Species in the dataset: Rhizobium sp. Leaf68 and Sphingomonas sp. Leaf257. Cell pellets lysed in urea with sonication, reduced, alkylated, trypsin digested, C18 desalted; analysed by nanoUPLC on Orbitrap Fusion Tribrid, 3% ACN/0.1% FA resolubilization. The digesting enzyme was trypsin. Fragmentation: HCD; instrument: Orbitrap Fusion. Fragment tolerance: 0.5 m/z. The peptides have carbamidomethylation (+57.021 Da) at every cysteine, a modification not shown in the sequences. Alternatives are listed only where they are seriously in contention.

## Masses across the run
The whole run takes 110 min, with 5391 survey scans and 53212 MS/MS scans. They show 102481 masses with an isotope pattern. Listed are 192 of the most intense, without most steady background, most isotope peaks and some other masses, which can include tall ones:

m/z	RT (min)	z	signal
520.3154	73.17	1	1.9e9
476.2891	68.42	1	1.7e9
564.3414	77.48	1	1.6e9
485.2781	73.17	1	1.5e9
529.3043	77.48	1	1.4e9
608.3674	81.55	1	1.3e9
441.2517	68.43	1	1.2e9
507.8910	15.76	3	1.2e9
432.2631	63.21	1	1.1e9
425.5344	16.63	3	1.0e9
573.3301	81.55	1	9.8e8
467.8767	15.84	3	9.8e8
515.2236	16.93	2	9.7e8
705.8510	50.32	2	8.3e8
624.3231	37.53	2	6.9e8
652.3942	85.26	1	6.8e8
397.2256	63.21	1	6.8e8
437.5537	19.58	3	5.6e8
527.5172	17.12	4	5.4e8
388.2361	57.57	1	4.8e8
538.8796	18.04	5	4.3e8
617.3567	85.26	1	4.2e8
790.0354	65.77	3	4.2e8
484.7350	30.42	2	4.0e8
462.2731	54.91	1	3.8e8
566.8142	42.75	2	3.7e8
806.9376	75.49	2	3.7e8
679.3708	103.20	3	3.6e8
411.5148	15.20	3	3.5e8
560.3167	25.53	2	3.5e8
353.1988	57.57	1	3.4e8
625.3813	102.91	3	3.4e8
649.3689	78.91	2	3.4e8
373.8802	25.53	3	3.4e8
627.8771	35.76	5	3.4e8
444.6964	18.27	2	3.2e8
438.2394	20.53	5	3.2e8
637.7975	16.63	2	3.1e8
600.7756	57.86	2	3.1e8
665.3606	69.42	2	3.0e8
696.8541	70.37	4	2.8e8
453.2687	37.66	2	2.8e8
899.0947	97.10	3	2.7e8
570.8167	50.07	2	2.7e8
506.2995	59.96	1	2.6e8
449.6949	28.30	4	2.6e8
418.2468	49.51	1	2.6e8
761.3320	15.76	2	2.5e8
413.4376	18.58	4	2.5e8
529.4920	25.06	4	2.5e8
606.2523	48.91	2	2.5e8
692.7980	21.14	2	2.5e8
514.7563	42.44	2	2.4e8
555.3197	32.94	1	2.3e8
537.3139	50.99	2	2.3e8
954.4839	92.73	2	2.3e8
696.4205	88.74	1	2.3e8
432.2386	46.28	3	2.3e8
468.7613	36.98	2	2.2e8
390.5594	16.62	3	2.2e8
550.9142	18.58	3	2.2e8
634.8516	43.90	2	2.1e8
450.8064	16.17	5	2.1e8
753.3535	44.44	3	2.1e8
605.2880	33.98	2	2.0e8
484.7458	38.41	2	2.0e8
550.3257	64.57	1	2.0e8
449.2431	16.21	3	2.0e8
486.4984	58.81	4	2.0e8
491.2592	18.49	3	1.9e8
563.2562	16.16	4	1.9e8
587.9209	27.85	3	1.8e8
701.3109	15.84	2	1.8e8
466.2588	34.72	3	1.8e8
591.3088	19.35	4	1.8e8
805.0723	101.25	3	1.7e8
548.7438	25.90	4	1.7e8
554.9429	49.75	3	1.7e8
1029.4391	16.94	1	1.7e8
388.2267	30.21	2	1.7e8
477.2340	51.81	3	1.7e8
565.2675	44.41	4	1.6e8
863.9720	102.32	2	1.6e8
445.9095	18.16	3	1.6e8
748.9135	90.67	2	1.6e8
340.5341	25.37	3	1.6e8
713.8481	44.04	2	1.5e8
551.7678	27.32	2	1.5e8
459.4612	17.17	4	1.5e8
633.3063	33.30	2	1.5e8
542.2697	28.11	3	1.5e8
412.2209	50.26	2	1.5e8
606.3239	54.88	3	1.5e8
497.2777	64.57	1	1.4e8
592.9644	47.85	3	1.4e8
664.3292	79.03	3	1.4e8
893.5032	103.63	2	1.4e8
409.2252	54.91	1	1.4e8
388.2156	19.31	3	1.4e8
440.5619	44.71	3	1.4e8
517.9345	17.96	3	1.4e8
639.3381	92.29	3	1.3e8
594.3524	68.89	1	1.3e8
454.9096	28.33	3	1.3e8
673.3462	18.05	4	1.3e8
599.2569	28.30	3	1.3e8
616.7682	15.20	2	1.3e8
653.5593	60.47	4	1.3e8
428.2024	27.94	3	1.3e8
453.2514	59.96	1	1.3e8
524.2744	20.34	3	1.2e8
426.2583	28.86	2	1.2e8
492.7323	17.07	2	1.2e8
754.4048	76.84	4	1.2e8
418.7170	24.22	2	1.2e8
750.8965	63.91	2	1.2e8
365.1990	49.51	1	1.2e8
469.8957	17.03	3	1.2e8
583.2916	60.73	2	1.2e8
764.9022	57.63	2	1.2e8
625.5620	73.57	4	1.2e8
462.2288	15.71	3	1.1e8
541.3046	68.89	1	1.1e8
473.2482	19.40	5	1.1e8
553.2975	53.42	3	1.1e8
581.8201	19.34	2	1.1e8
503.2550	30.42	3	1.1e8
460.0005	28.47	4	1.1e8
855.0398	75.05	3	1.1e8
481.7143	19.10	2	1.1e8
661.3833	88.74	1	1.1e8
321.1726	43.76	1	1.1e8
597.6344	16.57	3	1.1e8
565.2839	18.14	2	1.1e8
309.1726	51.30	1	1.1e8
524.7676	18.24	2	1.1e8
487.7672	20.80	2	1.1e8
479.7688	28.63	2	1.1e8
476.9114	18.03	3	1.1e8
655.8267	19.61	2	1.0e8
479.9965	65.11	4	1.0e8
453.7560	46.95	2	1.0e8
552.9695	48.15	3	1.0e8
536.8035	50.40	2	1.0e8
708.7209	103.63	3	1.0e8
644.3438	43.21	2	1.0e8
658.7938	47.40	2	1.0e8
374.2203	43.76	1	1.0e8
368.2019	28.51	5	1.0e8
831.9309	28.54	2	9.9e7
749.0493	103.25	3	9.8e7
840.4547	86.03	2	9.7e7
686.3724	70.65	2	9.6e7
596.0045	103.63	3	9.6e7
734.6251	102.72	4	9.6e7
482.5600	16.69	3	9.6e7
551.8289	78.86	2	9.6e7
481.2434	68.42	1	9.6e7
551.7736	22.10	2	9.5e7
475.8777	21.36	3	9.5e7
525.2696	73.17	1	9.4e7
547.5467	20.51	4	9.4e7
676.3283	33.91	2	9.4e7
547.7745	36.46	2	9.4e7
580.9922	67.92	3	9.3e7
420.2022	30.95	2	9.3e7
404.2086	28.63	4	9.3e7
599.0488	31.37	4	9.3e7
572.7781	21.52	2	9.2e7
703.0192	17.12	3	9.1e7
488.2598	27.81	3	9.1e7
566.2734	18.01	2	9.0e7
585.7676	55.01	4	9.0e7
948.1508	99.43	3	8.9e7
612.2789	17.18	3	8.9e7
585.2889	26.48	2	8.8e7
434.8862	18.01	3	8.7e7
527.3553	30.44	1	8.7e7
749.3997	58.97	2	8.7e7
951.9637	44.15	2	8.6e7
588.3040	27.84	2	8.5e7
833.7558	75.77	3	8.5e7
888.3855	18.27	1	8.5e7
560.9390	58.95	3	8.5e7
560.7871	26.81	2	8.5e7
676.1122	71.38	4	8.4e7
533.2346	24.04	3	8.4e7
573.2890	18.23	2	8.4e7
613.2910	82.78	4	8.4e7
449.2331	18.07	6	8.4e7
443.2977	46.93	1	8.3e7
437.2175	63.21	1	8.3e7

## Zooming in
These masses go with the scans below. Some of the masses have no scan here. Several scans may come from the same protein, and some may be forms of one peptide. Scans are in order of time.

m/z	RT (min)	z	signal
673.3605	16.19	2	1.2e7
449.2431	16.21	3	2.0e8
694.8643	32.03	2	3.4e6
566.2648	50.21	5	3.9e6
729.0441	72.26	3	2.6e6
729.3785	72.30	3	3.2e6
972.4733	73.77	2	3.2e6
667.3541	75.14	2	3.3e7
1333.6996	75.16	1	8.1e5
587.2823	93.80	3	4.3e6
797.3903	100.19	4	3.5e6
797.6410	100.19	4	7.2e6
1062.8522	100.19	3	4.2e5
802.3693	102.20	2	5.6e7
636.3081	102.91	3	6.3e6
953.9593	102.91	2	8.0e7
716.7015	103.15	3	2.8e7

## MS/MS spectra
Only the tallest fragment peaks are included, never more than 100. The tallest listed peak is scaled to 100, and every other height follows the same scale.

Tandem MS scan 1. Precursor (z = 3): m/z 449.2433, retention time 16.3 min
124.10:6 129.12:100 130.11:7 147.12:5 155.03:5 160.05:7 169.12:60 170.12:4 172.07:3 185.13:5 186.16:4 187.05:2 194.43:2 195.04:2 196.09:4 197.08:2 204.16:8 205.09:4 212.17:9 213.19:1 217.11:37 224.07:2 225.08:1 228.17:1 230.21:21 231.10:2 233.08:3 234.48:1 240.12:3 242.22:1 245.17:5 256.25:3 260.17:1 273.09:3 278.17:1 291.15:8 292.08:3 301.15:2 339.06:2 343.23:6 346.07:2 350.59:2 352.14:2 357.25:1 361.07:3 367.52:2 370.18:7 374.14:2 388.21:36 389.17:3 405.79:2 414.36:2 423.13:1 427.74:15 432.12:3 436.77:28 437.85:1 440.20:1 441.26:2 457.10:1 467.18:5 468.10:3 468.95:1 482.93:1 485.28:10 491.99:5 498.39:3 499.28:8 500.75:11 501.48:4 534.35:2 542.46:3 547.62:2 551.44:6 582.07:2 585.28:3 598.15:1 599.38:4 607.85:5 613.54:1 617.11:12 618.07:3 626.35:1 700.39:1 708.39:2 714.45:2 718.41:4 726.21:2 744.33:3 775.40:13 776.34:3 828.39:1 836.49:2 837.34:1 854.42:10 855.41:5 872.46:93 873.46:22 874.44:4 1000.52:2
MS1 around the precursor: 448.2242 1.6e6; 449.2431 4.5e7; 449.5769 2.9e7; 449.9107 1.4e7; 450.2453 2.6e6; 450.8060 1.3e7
Match: IMTKPGTTQPSGK
Reliability: 99%
Fragment assignments: 129.12 (y1-H2O); 147.12 (y1); 204.16 (y2); 217.11 (a2); 245.17 (b2); 291.15 (y3); 370.18 (y4-H2O); 388.21 (y4); 389.17 (y4 isotope); 427.74 (y9-H2O++); 436.77 (y9++); 499.28 (y5-NH3); 500.75 (y10++); 551.44 (y11++); 617.11 (y12++); 718.41 (y7); 775.40 (y8); 776.34 (y8 isotope); 854.42 (y9-H2O); 872.46 (y9); 873.46 (y9 isotope); 1000.52 (y10)

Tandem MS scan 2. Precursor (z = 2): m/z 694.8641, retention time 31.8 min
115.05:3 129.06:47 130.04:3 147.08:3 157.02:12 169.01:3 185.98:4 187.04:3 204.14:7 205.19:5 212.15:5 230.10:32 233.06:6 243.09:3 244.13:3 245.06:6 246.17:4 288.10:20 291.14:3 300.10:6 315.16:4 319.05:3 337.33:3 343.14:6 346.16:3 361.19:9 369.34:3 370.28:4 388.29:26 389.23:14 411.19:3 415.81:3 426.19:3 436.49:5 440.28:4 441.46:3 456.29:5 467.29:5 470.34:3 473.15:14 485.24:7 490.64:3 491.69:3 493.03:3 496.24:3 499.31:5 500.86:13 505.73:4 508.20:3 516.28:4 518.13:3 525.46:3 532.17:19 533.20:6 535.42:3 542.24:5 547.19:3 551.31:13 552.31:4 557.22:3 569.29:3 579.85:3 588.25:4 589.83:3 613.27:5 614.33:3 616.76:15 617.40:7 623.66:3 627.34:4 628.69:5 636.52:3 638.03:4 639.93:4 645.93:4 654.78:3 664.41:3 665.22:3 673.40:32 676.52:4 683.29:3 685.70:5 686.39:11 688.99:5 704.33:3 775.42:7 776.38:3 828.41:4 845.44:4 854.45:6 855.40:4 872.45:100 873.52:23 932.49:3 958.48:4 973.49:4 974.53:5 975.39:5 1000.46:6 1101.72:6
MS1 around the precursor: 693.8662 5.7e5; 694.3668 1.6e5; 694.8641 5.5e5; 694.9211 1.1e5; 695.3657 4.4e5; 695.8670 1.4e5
Relative to scan 1, the neutral mass is about 43.01 Da heavier. The peaks in common include that scan's y2, y3, y4, y8, y9, y10++, y11++ and y12++. Shifted by that mass: that scan's b2 to 288.10.
Match: [+43.0058]-IMTKPGTTQPSGK
Reliability: 90%
Fragment assignments: 129.06 (a1); 147.08 (y1); 157.02 (b1); 204.14 (y2); 288.10 (b2); 291.14 (y3); 361.19 (a3); 370.28 (y4-H2O); 388.29 (y4); 500.86 (y10++); 516.28 (y5); 551.31 (y11++); 616.76 (y12++); 617.40 (y6); 775.42 (y8); 776.38 (y8 isotope); 854.45 (y9-H2O); 872.45 (y9); 1101.72 (y11)

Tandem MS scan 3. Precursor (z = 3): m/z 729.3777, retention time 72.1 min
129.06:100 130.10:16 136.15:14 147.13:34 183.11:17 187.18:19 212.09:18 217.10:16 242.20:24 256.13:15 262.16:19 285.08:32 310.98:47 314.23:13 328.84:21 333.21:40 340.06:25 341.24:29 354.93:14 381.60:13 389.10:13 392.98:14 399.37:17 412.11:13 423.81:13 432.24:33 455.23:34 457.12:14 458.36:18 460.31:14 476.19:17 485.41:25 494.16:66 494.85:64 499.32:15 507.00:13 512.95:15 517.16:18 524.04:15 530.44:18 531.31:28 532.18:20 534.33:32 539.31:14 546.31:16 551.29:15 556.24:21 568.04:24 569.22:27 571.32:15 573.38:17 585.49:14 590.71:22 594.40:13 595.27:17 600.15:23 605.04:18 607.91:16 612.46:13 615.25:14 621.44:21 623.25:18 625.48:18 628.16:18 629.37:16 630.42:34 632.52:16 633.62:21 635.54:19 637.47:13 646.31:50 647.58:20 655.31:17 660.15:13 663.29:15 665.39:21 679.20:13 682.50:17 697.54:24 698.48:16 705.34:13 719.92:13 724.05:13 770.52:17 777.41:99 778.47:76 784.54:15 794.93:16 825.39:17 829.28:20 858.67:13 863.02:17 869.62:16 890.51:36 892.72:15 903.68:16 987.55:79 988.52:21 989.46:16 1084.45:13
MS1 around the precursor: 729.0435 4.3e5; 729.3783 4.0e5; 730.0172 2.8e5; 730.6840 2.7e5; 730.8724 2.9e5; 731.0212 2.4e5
Match: LKVTSTPNQDNPLMDVVADK isolated at M+1
Reliability: 98%
Fragment assignments: 129.06 (y1-H2O); 147.13 (y1); 242.20 (b2); 262.16 (y2); 333.21 (y3); 341.24 (b3); 432.24 (y4); 531.31 (y5); 551.29 (y10++); 630.42 (b6); 646.31 (y6); 770.52 (b14++); 777.41 (y7); 890.51 (y8); 987.55 (y9); 988.52 (y9 isotope)

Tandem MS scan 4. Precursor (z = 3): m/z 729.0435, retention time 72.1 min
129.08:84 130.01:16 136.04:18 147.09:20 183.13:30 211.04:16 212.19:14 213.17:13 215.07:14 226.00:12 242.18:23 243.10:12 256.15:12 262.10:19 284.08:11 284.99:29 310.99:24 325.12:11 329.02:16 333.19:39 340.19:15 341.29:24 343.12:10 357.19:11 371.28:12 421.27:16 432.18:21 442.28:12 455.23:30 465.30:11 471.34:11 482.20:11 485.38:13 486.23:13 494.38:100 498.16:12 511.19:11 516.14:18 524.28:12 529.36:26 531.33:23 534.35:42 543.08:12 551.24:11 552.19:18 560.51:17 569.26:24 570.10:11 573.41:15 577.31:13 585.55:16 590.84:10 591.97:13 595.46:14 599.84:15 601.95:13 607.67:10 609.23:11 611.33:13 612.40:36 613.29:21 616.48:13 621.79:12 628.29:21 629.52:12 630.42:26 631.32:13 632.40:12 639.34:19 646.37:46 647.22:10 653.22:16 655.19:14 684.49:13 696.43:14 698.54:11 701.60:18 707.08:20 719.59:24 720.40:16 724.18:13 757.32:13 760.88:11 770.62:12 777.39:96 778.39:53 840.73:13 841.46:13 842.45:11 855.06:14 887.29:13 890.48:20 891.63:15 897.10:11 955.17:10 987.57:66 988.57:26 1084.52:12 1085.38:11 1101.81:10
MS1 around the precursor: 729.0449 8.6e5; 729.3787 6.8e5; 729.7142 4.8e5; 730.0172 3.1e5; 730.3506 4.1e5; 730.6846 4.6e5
Match: LKVTSTPNQDNPLMDVVADK
Reliability: 99%
Fragment assignments: 129.08 (y1-H2O); 147.09 (y1); 242.18 (b2); 262.10 (y2); 333.19 (y3); 341.29 (b3); 421.27 (b8++); 432.18 (y4); 442.28 (b4); 494.38 (y9++); 529.36 (b5); 531.33 (y5); 551.24 (y10++); 599.84 (b11++ or y11-H2O++); 612.40 (b6-H2O); 630.42 (b6); 631.32 (b6 isotope); 646.37 (y6); 647.22 (y6 isotope); 770.62 (b14++); 777.39 (y7); 841.46 (b8); 890.48 (y8); 891.63 (y8 isotope); 987.57 (y9); 988.57 (y9 isotope); 1084.52 (b10 or y10-NH3)

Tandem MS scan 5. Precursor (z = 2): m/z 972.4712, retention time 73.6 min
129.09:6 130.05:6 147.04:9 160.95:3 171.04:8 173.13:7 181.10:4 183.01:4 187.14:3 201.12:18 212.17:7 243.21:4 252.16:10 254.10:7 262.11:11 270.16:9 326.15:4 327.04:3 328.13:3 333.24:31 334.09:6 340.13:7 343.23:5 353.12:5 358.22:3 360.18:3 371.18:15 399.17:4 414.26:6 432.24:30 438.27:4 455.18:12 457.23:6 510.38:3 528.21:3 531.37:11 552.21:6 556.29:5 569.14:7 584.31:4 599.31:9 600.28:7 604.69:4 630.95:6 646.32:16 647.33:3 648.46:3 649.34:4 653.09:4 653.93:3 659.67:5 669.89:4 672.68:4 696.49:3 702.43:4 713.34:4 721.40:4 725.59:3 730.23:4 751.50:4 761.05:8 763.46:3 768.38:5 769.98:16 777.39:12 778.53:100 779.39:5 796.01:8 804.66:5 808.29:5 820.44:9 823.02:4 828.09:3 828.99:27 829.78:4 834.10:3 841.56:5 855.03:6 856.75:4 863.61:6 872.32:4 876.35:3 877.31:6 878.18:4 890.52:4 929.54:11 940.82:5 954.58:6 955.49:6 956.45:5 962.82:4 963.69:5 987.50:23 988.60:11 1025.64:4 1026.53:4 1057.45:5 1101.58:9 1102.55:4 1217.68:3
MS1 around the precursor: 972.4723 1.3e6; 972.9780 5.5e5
Relative to scan 4, the neutral mass is about 241.18 Da lighter. The peaks in common include scan 4's y2, y3, y4, y5, y6, y7, y8 and y9. Moved by the same mass: scan 4's b4 to 201.12 (b2 here).
Match: VTSTPNQDNPLMDVVADK
Reliability: 99%
Fragment assignments: 129.09 (y1-H2O); 130.05 (y1-NH3); 147.04 (y1); 173.13 (a2); 183.01 (b2-H2O); 201.12 (b2); 262.11 (y2); 270.16 (b3-H2O); 333.24 (y3); 371.18 (b4-H2O); 414.26 (y4-H2O); 432.24 (y4); 531.37 (y5); 646.32 (y6); 647.33 (y6 isotope); 777.39 (y7); 778.53 (y14++); 828.99 (y15++); 890.52 (y8); 987.50 (y9); 988.60 (y9 isotope); 1101.58 (y10); 1102.55 (y10 isotope)

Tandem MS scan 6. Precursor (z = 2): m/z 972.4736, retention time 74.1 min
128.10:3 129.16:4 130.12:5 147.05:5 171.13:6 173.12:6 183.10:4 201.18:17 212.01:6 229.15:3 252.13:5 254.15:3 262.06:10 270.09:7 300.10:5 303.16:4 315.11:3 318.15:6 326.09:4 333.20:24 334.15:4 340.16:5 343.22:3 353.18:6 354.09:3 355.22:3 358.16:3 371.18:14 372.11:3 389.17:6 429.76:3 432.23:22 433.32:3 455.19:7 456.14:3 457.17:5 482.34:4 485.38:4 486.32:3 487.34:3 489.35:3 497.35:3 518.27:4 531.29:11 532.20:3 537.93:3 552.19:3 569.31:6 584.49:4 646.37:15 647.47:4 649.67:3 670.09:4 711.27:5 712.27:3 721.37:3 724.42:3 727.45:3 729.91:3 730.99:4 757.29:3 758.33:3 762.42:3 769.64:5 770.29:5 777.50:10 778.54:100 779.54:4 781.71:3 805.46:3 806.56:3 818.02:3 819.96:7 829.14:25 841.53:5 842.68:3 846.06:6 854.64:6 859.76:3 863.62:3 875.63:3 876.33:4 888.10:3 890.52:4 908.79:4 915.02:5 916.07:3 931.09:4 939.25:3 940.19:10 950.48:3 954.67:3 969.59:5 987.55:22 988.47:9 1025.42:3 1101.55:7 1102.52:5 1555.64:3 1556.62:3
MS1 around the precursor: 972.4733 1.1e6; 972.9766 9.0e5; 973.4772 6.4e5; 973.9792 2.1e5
The same precursor as scan 5 and at about the same time. Recurring here: scan 5's y5, y6, y7, y8, y9, y10, y14++ and y15++.
Match: VTSTPNQDNPLMDVVADK
Reliability: 99%
Fragment assignments: 129.16 (y1-H2O); 130.12 (y1-NH3); 147.05 (y1); 173.12 (a2); 183.10 (b2-H2O); 201.18 (b2); 262.06 (y2); 270.09 (b3-H2O); 333.20 (y3); 371.18 (b4-H2O); 372.11 (b4-H2O isotope); 389.17 (b4); 432.23 (y4); 433.32 (y4 isotope); 531.29 (y5); 532.20 (y5 isotope); 646.37 (y6); 647.47 (y6 isotope); 711.27 (b7-NH3); 777.50 (y7); 778.54 (y14++); 829.14 (y15++); 890.52 (y8); 969.59 (y9-H2O); 987.55 (y9); 988.47 (y9 isotope); 1101.55 (y10); 1102.52 (y10 isotope)

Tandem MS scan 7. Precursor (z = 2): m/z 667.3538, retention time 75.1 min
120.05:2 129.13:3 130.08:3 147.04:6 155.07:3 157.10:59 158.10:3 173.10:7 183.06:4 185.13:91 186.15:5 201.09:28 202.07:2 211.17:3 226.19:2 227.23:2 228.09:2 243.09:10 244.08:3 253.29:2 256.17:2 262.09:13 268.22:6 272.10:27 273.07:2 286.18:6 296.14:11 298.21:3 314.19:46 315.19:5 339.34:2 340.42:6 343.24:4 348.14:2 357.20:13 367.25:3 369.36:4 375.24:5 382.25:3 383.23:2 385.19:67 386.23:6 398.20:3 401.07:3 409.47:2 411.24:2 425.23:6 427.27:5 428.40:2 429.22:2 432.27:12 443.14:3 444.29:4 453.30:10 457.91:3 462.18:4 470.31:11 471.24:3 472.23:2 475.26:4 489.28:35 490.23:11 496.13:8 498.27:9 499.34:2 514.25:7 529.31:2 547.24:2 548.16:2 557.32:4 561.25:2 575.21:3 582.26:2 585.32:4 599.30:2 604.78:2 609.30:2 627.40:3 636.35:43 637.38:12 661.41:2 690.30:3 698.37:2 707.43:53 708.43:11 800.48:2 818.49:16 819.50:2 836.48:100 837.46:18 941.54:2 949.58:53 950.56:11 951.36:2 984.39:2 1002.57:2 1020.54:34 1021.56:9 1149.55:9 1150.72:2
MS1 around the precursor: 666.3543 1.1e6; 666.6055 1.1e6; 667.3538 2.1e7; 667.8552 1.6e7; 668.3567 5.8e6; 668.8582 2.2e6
Match: LAEAIEAFGGLDK
Reliability: 99%
Fragment assignments: 120.05 (immonium F); 129.13 (y1-H2O); 147.04 (y1); 157.10 (a2); 185.13 (b2); 262.09 (y2); 286.18 (a3); 296.14 (b3-H2O); 314.19 (b3); 357.20 (a4 or y3-H2O); 367.25 (b4-H2O); 375.24 (y3); 385.19 (b4); 386.23 (b4 isotope); 432.27 (y4); 470.31 (a5); 475.26 (y9++); 489.28 (y5); 490.23 (y5 isotope); 498.27 (b5); 499.34 (b5 isotope); 609.30 (b6-H2O); 627.40 (b6); 636.35 (y6); 637.38 (y6 isotope); 690.30 (y7-NH3); 698.37 (b7); 707.43 (y7); 708.43 (y7 isotope); 818.49 (y8-H2O); 819.50 (y8-H2O isotope); 836.48 (y8); 837.46 (y8 isotope); 949.58 (y9); 950.56 (y9 isotope); 1002.57 (y10-H2O); 1020.54 (y10); 1021.56 (y10 isotope); 1149.55 (y11); 1150.72 (y11 isotope)

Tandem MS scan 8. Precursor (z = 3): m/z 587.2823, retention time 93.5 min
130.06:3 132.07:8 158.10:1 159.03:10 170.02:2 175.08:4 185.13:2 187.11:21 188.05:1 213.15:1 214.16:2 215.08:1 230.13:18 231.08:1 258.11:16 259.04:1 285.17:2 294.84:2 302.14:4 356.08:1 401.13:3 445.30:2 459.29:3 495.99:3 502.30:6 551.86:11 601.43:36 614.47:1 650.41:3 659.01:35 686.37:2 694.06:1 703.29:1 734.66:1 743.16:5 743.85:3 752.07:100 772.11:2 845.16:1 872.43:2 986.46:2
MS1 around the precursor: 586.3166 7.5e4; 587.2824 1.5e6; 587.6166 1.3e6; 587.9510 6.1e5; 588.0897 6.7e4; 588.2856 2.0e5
Match: AWWDVVNWDEAGRR
Reliability: 99%
Fragment assignments: 159.03 (immonium W); 175.08 (y1); 230.13 (a2 or y4++); 258.11 (b2); 294.84 (y5++); 459.29 (y4); 502.30 (y8++); 551.86 (y9++); 601.43 (y10++); 659.01 (y11++); 686.37 (y6-NH3); 752.07 (y12++); 986.46 (y8-NH3)

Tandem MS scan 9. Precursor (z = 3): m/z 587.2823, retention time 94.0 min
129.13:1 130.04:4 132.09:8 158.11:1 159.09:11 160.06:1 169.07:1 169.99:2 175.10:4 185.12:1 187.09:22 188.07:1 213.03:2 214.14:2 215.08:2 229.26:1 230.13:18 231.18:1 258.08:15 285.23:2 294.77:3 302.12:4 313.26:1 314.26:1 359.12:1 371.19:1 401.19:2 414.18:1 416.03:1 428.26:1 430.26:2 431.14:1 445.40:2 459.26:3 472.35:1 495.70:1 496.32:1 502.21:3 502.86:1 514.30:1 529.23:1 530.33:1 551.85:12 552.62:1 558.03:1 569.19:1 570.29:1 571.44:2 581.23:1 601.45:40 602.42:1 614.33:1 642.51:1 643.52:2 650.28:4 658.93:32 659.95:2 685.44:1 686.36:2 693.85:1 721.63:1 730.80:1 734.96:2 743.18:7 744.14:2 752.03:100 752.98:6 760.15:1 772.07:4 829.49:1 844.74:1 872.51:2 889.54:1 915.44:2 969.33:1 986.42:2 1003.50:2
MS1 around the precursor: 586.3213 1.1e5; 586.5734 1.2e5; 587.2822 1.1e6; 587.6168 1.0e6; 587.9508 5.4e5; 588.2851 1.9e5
The same precursor as scan 8 and at about the same time. Recurring here: that scan's y1, y4, y5++, y8++, y9++, y10++, y11++ and y12++.
Match: AWWDVVNWDEAGRR
Reliability: 99%
Fragment assignments: 159.09 (immonium W); 175.10 (y1); 230.13 (a2 or y4++); 258.08 (b2); 294.77 (y5++); 459.26 (y4); 502.21 (y8++); 551.85 (y9++); 601.45 (y10++); 658.93 (y11++); 686.36 (y6-NH3); 752.03 (y12++); 986.42 (y8-NH3)

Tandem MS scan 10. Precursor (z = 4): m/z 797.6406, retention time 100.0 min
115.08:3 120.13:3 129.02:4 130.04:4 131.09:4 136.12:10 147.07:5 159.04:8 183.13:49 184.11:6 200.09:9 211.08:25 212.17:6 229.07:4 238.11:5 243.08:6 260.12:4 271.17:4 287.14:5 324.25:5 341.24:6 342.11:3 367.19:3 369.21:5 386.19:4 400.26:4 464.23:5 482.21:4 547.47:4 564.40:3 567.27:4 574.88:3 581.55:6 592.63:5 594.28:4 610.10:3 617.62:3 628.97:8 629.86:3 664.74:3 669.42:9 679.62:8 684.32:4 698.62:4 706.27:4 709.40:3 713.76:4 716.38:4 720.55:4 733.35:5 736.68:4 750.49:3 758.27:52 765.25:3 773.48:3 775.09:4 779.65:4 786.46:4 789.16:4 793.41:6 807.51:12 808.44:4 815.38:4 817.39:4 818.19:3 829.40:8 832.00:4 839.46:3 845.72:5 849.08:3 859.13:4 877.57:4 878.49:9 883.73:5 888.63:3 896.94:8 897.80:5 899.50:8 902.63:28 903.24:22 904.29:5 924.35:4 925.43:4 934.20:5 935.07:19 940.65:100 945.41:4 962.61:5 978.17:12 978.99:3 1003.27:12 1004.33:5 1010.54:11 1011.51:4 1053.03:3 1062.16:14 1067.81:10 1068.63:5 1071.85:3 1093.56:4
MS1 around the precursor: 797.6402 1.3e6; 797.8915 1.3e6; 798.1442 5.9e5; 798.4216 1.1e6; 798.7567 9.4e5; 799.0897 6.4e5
Match: GTPILGNDVWEHAYYLTYMNDRPGYLK isolated at M+1
Reliability: 99%
Fragment assignments: 136.12 (immonium Y); 147.07 (y1); 260.12 (y2); 369.21 (b4); 482.21 (b5); 669.42 (y16+++); 679.62 (y11++); 733.35 (y6); 902.63 (y22+++); 903.24 (b23+++); 962.61 (y8); 978.17 (y24+++); 1003.27 (y16++); 1010.54 (y25+++); 1067.81 (y17++); 1093.56 (y9)

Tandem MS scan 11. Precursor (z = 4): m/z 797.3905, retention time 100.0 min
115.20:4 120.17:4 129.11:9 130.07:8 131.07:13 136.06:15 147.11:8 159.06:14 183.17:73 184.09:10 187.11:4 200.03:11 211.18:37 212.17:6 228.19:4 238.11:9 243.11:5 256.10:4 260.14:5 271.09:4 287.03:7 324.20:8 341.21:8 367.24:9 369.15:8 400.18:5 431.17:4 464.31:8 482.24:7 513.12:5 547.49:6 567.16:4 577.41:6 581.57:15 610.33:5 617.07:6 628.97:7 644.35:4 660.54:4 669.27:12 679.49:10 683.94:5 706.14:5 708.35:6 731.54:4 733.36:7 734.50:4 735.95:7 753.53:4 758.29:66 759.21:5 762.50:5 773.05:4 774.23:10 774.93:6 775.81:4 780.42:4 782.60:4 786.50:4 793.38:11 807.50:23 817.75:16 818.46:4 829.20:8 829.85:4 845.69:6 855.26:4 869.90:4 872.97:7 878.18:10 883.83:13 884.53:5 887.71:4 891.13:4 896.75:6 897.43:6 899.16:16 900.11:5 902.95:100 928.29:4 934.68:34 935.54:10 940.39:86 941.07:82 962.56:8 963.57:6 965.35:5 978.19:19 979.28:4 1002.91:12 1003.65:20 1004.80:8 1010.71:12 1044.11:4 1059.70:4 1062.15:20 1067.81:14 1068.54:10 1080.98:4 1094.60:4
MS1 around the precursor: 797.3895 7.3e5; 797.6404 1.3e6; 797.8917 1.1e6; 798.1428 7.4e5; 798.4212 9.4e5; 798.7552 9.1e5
Match: GTPILGNDVWEHAYYLTYMNDRPGYLK
Reliability: 99%
Fragment assignments: 129.11 (y1-H2O); 131.07 (a2); 136.06 (immonium Y); 147.11 (y1); 228.19 (a3); 238.11 (b3-H2O); 256.10 (b3); 260.14 (y2); 367.24 (y6++); 369.15 (b4); 464.31 (b5-H2O); 482.24 (b5); 577.41 (y5); 669.27 (y16+++); 679.49 (y11++); 733.36 (y6); 734.50 (y6 isotope); 774.23 (y18+++); 817.75 (y13++); 899.16 (y14++); 934.68 (y15++); 940.39 (y23+++); 962.56 (y8); 963.57 (y8 isotope); 978.19 (y24+++); 1002.91 (y16++); 1067.81 (y17++)

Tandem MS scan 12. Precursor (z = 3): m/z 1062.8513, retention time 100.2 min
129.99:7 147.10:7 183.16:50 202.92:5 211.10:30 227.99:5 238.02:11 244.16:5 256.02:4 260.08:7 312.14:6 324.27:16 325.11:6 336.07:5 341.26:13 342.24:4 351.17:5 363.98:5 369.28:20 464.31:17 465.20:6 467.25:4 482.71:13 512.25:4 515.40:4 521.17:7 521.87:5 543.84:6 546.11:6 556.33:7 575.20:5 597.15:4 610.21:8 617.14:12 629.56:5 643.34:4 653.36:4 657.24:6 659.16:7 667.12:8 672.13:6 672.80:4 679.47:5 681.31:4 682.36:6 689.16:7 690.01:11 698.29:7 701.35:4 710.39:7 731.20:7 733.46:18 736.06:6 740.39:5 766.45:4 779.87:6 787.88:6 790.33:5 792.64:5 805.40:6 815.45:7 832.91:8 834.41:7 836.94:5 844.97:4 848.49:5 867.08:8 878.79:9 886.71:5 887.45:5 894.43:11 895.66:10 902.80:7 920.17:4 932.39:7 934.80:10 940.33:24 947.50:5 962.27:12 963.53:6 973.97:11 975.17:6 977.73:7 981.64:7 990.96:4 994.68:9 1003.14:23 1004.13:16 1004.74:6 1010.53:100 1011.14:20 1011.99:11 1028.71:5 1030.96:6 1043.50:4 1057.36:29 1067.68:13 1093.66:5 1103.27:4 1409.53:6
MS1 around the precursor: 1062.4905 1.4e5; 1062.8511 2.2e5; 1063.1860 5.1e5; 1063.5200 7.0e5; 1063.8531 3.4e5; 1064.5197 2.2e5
The same neutral mass as scan 11, in a different charge state and at about the same time. Shared peaks include scan 11's b4, y1, y6, y8, y15++, y16++, y17++ and y23+++.
Match: GTPILGNDVWEHAYYLTYMNDRPGYLK
Reliability: 99%
Fragment assignments: 147.10 (y1); 238.02 (b3-H2O); 256.02 (b3); 341.26 (a4); 369.28 (b4); 464.31 (b5-H2O); 465.20 (b5-H2O isotope); 653.36 (b7); 733.46 (y6); 848.49 (y7); 934.80 (y15++); 940.33 (y23+++); 962.27 (y8); 1003.14 (y16++); 1010.53 (y25+++); 1067.68 (y17++); 1093.66 (y9)

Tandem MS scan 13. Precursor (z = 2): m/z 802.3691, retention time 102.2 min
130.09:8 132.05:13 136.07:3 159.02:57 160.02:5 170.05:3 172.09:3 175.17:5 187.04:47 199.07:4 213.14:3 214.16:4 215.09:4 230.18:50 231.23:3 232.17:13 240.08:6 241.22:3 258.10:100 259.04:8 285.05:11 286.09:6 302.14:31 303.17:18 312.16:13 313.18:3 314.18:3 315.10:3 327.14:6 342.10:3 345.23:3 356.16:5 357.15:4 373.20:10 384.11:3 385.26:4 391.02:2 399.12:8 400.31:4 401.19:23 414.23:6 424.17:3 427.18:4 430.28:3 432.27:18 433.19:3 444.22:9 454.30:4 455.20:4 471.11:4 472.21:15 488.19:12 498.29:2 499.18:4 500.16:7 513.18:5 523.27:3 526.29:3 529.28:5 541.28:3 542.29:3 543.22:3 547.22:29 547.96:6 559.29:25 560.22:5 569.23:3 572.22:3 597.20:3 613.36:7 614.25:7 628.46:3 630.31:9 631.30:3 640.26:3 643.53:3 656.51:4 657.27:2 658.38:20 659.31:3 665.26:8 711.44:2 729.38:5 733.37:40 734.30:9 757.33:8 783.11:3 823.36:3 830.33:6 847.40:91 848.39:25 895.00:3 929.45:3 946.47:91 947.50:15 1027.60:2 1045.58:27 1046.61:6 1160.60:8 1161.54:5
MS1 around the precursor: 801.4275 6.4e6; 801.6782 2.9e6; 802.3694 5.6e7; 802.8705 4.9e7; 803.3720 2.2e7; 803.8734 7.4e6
Compared with scan 8, the neutral mass is about 156.10 Da lighter. The peaks in common include that scan's b2 and y1. Moved by the same mass: scan 8's y4 to 303.17 (y3 here).
Match: AWWDVVNWDEAGR
Reliability: 99%
Fragment assignments: 159.02 (immonium W); 175.17 (y1); 214.16 (y2-H2O); 230.18 (a2); 232.17 (y2); 240.08 (b2-H2O); 258.10 (b2); 303.17 (y3); 414.23 (y4-H2O); 432.27 (y4); 433.19 (y4 isotope); 444.22 (b3); 529.28 (y5-H2O); 541.28 (b4-H2O); 547.22 (y5); 559.29 (b4); 560.22 (b4 isotope); 630.31 (a5); 640.26 (b5-H2O); 658.38 (b5); 659.31 (b5 isotope); 729.38 (a6); 733.37 (y6); 734.30 (y6 isotope); 757.33 (b6); 830.33 (y7-NH3); 847.40 (y7); 848.39 (y7 isotope); 929.45 (y8-NH3); 946.47 (y8); 947.50 (y8 isotope); 1027.60 (y9-H2O); 1045.58 (y9); 1046.61 (y9 isotope); 1160.60 (y10); 1161.54 (y10 isotope)

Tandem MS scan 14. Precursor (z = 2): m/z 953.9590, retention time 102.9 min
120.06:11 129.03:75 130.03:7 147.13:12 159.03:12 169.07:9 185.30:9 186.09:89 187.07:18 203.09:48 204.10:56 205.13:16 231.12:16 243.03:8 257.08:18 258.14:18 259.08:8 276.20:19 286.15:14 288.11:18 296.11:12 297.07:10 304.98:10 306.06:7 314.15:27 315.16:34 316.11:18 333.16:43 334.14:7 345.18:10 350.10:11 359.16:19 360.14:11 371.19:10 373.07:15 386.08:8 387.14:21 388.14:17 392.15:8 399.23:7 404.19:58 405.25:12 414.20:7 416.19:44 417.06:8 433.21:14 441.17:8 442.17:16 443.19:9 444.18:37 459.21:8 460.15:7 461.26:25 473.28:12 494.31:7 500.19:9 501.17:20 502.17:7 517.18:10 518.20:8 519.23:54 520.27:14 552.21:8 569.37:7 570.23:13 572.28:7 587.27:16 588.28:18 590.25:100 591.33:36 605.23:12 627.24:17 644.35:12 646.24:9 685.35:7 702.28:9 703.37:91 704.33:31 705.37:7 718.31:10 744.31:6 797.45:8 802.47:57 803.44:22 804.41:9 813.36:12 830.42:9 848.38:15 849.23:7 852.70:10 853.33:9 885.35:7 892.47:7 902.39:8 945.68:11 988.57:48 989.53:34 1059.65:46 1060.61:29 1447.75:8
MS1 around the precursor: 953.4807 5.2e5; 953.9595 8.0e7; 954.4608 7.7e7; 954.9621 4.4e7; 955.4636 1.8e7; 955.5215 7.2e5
Match: GAGQFGSGWAWVIADAEGK
Reliability: 99%
Fragment assignments: 120.06 (immonium F); 129.03 (b2); 147.13 (y1); 159.03 (immonium W); 186.09 (b3); 204.10 (y2); 286.15 (a4); 296.11 (b4-H2O); 314.15 (b4); 315.16 (y3-H2O); 333.16 (y3); 404.19 (y4); 405.25 (y4 isotope); 433.21 (a5); 444.18 (b5-NH3); 461.26 (b5); 500.19 (b6-H2O); 501.17 (b6-NH3); 518.20 (b6); 519.23 (y5); 520.27 (y5 isotope); 572.28 (y6-H2O); 587.27 (b7-H2O); 588.28 (b7-NH3); 590.25 (y6); 591.33 (y6 isotope); 605.23 (b7); 644.35 (b8-H2O); 685.35 (y7-H2O); 703.37 (y7); 704.33 (y7 isotope); 797.45 (y15++); 802.47 (y8); 803.44 (y8 isotope); 830.42 (b9-H2O); 848.38 (b9); 849.23 (b9 isotope); 902.39 (b10-NH3); 988.57 (y9); 989.53 (y9 isotope); 1059.65 (y10); 1060.61 (y10 isotope)

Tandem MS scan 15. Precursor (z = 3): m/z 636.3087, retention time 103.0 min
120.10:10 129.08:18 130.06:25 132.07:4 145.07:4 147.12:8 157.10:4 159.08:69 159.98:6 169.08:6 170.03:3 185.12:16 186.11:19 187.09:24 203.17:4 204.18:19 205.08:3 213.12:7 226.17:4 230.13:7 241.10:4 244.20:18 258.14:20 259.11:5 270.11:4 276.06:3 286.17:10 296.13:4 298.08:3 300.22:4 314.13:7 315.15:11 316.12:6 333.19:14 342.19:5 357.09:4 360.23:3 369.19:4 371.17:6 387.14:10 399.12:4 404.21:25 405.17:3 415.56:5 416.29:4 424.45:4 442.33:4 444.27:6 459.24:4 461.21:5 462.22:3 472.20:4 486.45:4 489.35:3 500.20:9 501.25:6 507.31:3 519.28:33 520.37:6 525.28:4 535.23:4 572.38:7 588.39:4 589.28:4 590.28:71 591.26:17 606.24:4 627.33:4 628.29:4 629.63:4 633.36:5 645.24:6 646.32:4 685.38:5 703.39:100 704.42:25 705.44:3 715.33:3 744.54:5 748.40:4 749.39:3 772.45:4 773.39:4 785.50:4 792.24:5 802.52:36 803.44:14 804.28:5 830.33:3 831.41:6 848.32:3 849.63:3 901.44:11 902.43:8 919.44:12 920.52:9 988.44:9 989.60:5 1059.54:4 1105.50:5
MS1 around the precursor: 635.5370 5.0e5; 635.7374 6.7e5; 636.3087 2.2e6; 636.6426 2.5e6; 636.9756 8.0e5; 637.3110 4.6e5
Same neutral mass as scan 14, at another charge and at about the same time. The peaks in common include scan 14's y3, y4, y5, y6, y7, y8, y9 and y10.
Match: GAGQFGSGWAWVIADAEGK
Reliability: 99%
Fragment assignments: 120.10 (immonium F); 129.08 (b2); 130.06 (y1-NH3); 147.12 (y1); 159.08 (immonium W); 186.11 (b3); 187.09 (y2-NH3); 204.18 (y2); 286.17 (a4); 314.13 (b4); 315.15 (y3-H2O); 333.19 (y3); 387.14 (y4-NH3); 404.21 (y4); 405.17 (y4 isotope); 461.21 (b5); 500.20 (b6-H2O); 519.28 (y5); 520.37 (y5 isotope); 590.28 (y6); 591.26 (y6 isotope); 645.24 (b8-NH3); 646.32 (b8-NH3 isotope); 685.38 (y7-H2O); 703.39 (y7); 704.42 (y7 isotope); 802.52 (y8); 803.44 (y8 isotope); 848.32 (b9); 901.44 (b10-H2O); 919.44 (b10); 988.44 (y9); 989.60 (y9 isotope); 1059.54 (y10); 1105.50 (b11)

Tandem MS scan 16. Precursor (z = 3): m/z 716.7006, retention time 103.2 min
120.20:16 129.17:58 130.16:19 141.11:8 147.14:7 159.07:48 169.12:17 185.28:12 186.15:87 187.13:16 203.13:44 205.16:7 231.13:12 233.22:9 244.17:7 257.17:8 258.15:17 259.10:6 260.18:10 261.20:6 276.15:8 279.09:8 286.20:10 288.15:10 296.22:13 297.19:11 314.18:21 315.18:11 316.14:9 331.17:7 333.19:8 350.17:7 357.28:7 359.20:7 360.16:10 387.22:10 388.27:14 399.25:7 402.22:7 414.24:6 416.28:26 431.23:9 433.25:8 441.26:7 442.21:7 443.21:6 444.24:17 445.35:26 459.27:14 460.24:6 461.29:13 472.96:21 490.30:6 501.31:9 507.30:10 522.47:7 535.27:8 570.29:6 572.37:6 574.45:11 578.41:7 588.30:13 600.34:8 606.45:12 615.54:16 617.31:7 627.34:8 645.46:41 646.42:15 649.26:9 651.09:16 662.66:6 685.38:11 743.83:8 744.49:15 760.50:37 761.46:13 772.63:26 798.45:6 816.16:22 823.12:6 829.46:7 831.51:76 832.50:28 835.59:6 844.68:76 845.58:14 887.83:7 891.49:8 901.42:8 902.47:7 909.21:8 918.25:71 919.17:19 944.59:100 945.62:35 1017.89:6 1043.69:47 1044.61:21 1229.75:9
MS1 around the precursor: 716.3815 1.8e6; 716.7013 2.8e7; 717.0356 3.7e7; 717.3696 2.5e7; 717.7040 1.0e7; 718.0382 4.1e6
Compared with scan 15, this peptide measures about 241.18 Da heavier. The peaks in common include that scan's b3, b4, b5 and y1. Moved by the same mass: scan 15's y2 to 445.35 (y4 here), y3 to 574.45 (y5 here), y4 to 645.46 (y6 here), y5 to 760.50 (y7 here), y6 to 831.51 (y8 here).
Match: GAGQFGSGWAWVIADAEGKLK
Reliability: 99%
Fragment assignments: 120.20 (immonium F); 129.17 (b2 or y1-H2O); 147.14 (y1); 159.07 (immonium W); 186.15 (b3); 260.18 (y2); 286.20 (a4); 296.22 (b4-H2O); 314.18 (b4); 388.27 (y3); 416.28 (y8++); 433.25 (a5); 444.24 (b5-NH3); 445.35 (y4); 461.29 (b5); 472.96 (y9++); 501.31 (b6-NH3); 522.47 (y10++); 574.45 (y5); 588.30 (b7-NH3); 615.54 (y11++); 627.34 (y6-H2O); 645.46 (y6); 646.42 (y6 isotope); 651.09 (y12++); 760.50 (y7); 761.46 (y7 isotope); 772.63 (y14++); 816.16 (y15++); 831.51 (y8); 832.50 (y8 isotope); 844.68 (y16++); 901.42 (b10-H2O); 918.25 (y17++); 944.59 (y9); 945.62 (y9 isotope); 1043.69 (y10); 1044.61 (y10 isotope); 1229.75 (y11)

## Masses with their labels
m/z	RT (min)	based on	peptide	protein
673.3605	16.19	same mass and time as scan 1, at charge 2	IMTKPGTTQPSGK	Superoxide dismutase (A0A147IMJ5)
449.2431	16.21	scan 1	IMTKPGTTQPSGK	Superoxide dismutase (A0A147IMJ5)
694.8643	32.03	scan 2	[+43.0058]-IMTKPGTTQPSGK	Superoxide dismutase (A0A147IMJ5)
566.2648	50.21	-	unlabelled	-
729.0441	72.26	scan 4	LKVTSTPNQDNPLMDVVADK	Superoxide dismutase (A0A147IMJ5)
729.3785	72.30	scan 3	LKVTSTPNQDNPLMDVVADK isolated at M+1	Superoxide dismutase (A0A147IMJ5)
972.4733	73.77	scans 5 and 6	VTSTPNQDNPLMDVVADK	Superoxide dismutase (A0A147IMJ5)
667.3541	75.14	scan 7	LAEAIEAFGGLDK	Superoxide dismutase (A0A147IMJ5)
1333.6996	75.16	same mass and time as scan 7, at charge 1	LAEAIEAFGGLDK	Superoxide dismutase (A0A147IMJ5)
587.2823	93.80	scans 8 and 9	AWWDVVNWDEAGRR	Superoxide dismutase (A0A147IMJ5)
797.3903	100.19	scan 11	GTPILGNDVWEHAYYLTYMNDRPGYLK	Superoxide dismutase (A0A147IMJ5)
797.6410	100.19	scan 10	GTPILGNDVWEHAYYLTYMNDRPGYLK isolated at M+1	Superoxide dismutase (A0A147IMJ5)
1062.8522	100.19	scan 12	GTPILGNDVWEHAYYLTYMNDRPGYLK	Superoxide dismutase (A0A147IMJ5)
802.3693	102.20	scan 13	AWWDVVNWDEAGR	Superoxide dismutase (A0A147IMJ5)
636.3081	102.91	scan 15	GAGQFGSGWAWVIADAEGK	Superoxide dismutase (A0A147IMJ5)
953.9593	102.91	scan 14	GAGQFGSGWAWVIADAEGK	Superoxide dismutase (A0A147IMJ5)
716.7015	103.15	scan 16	GAGQFGSGWAWVIADAEGKLK	Superoxide dismutase (A0A147IMJ5)

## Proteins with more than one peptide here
- Scans 1, 2, 3, 4, 5, 6, 7, 8, 9, 10, 11, 12, 13, 14, 15 and 16: 9 peptides of Superoxide dismutase (SB4_15680, A0A147IMJ5, Sphingomonas sanguinis). These scans cover residues 84-109 and 118-197 of its 203 residues.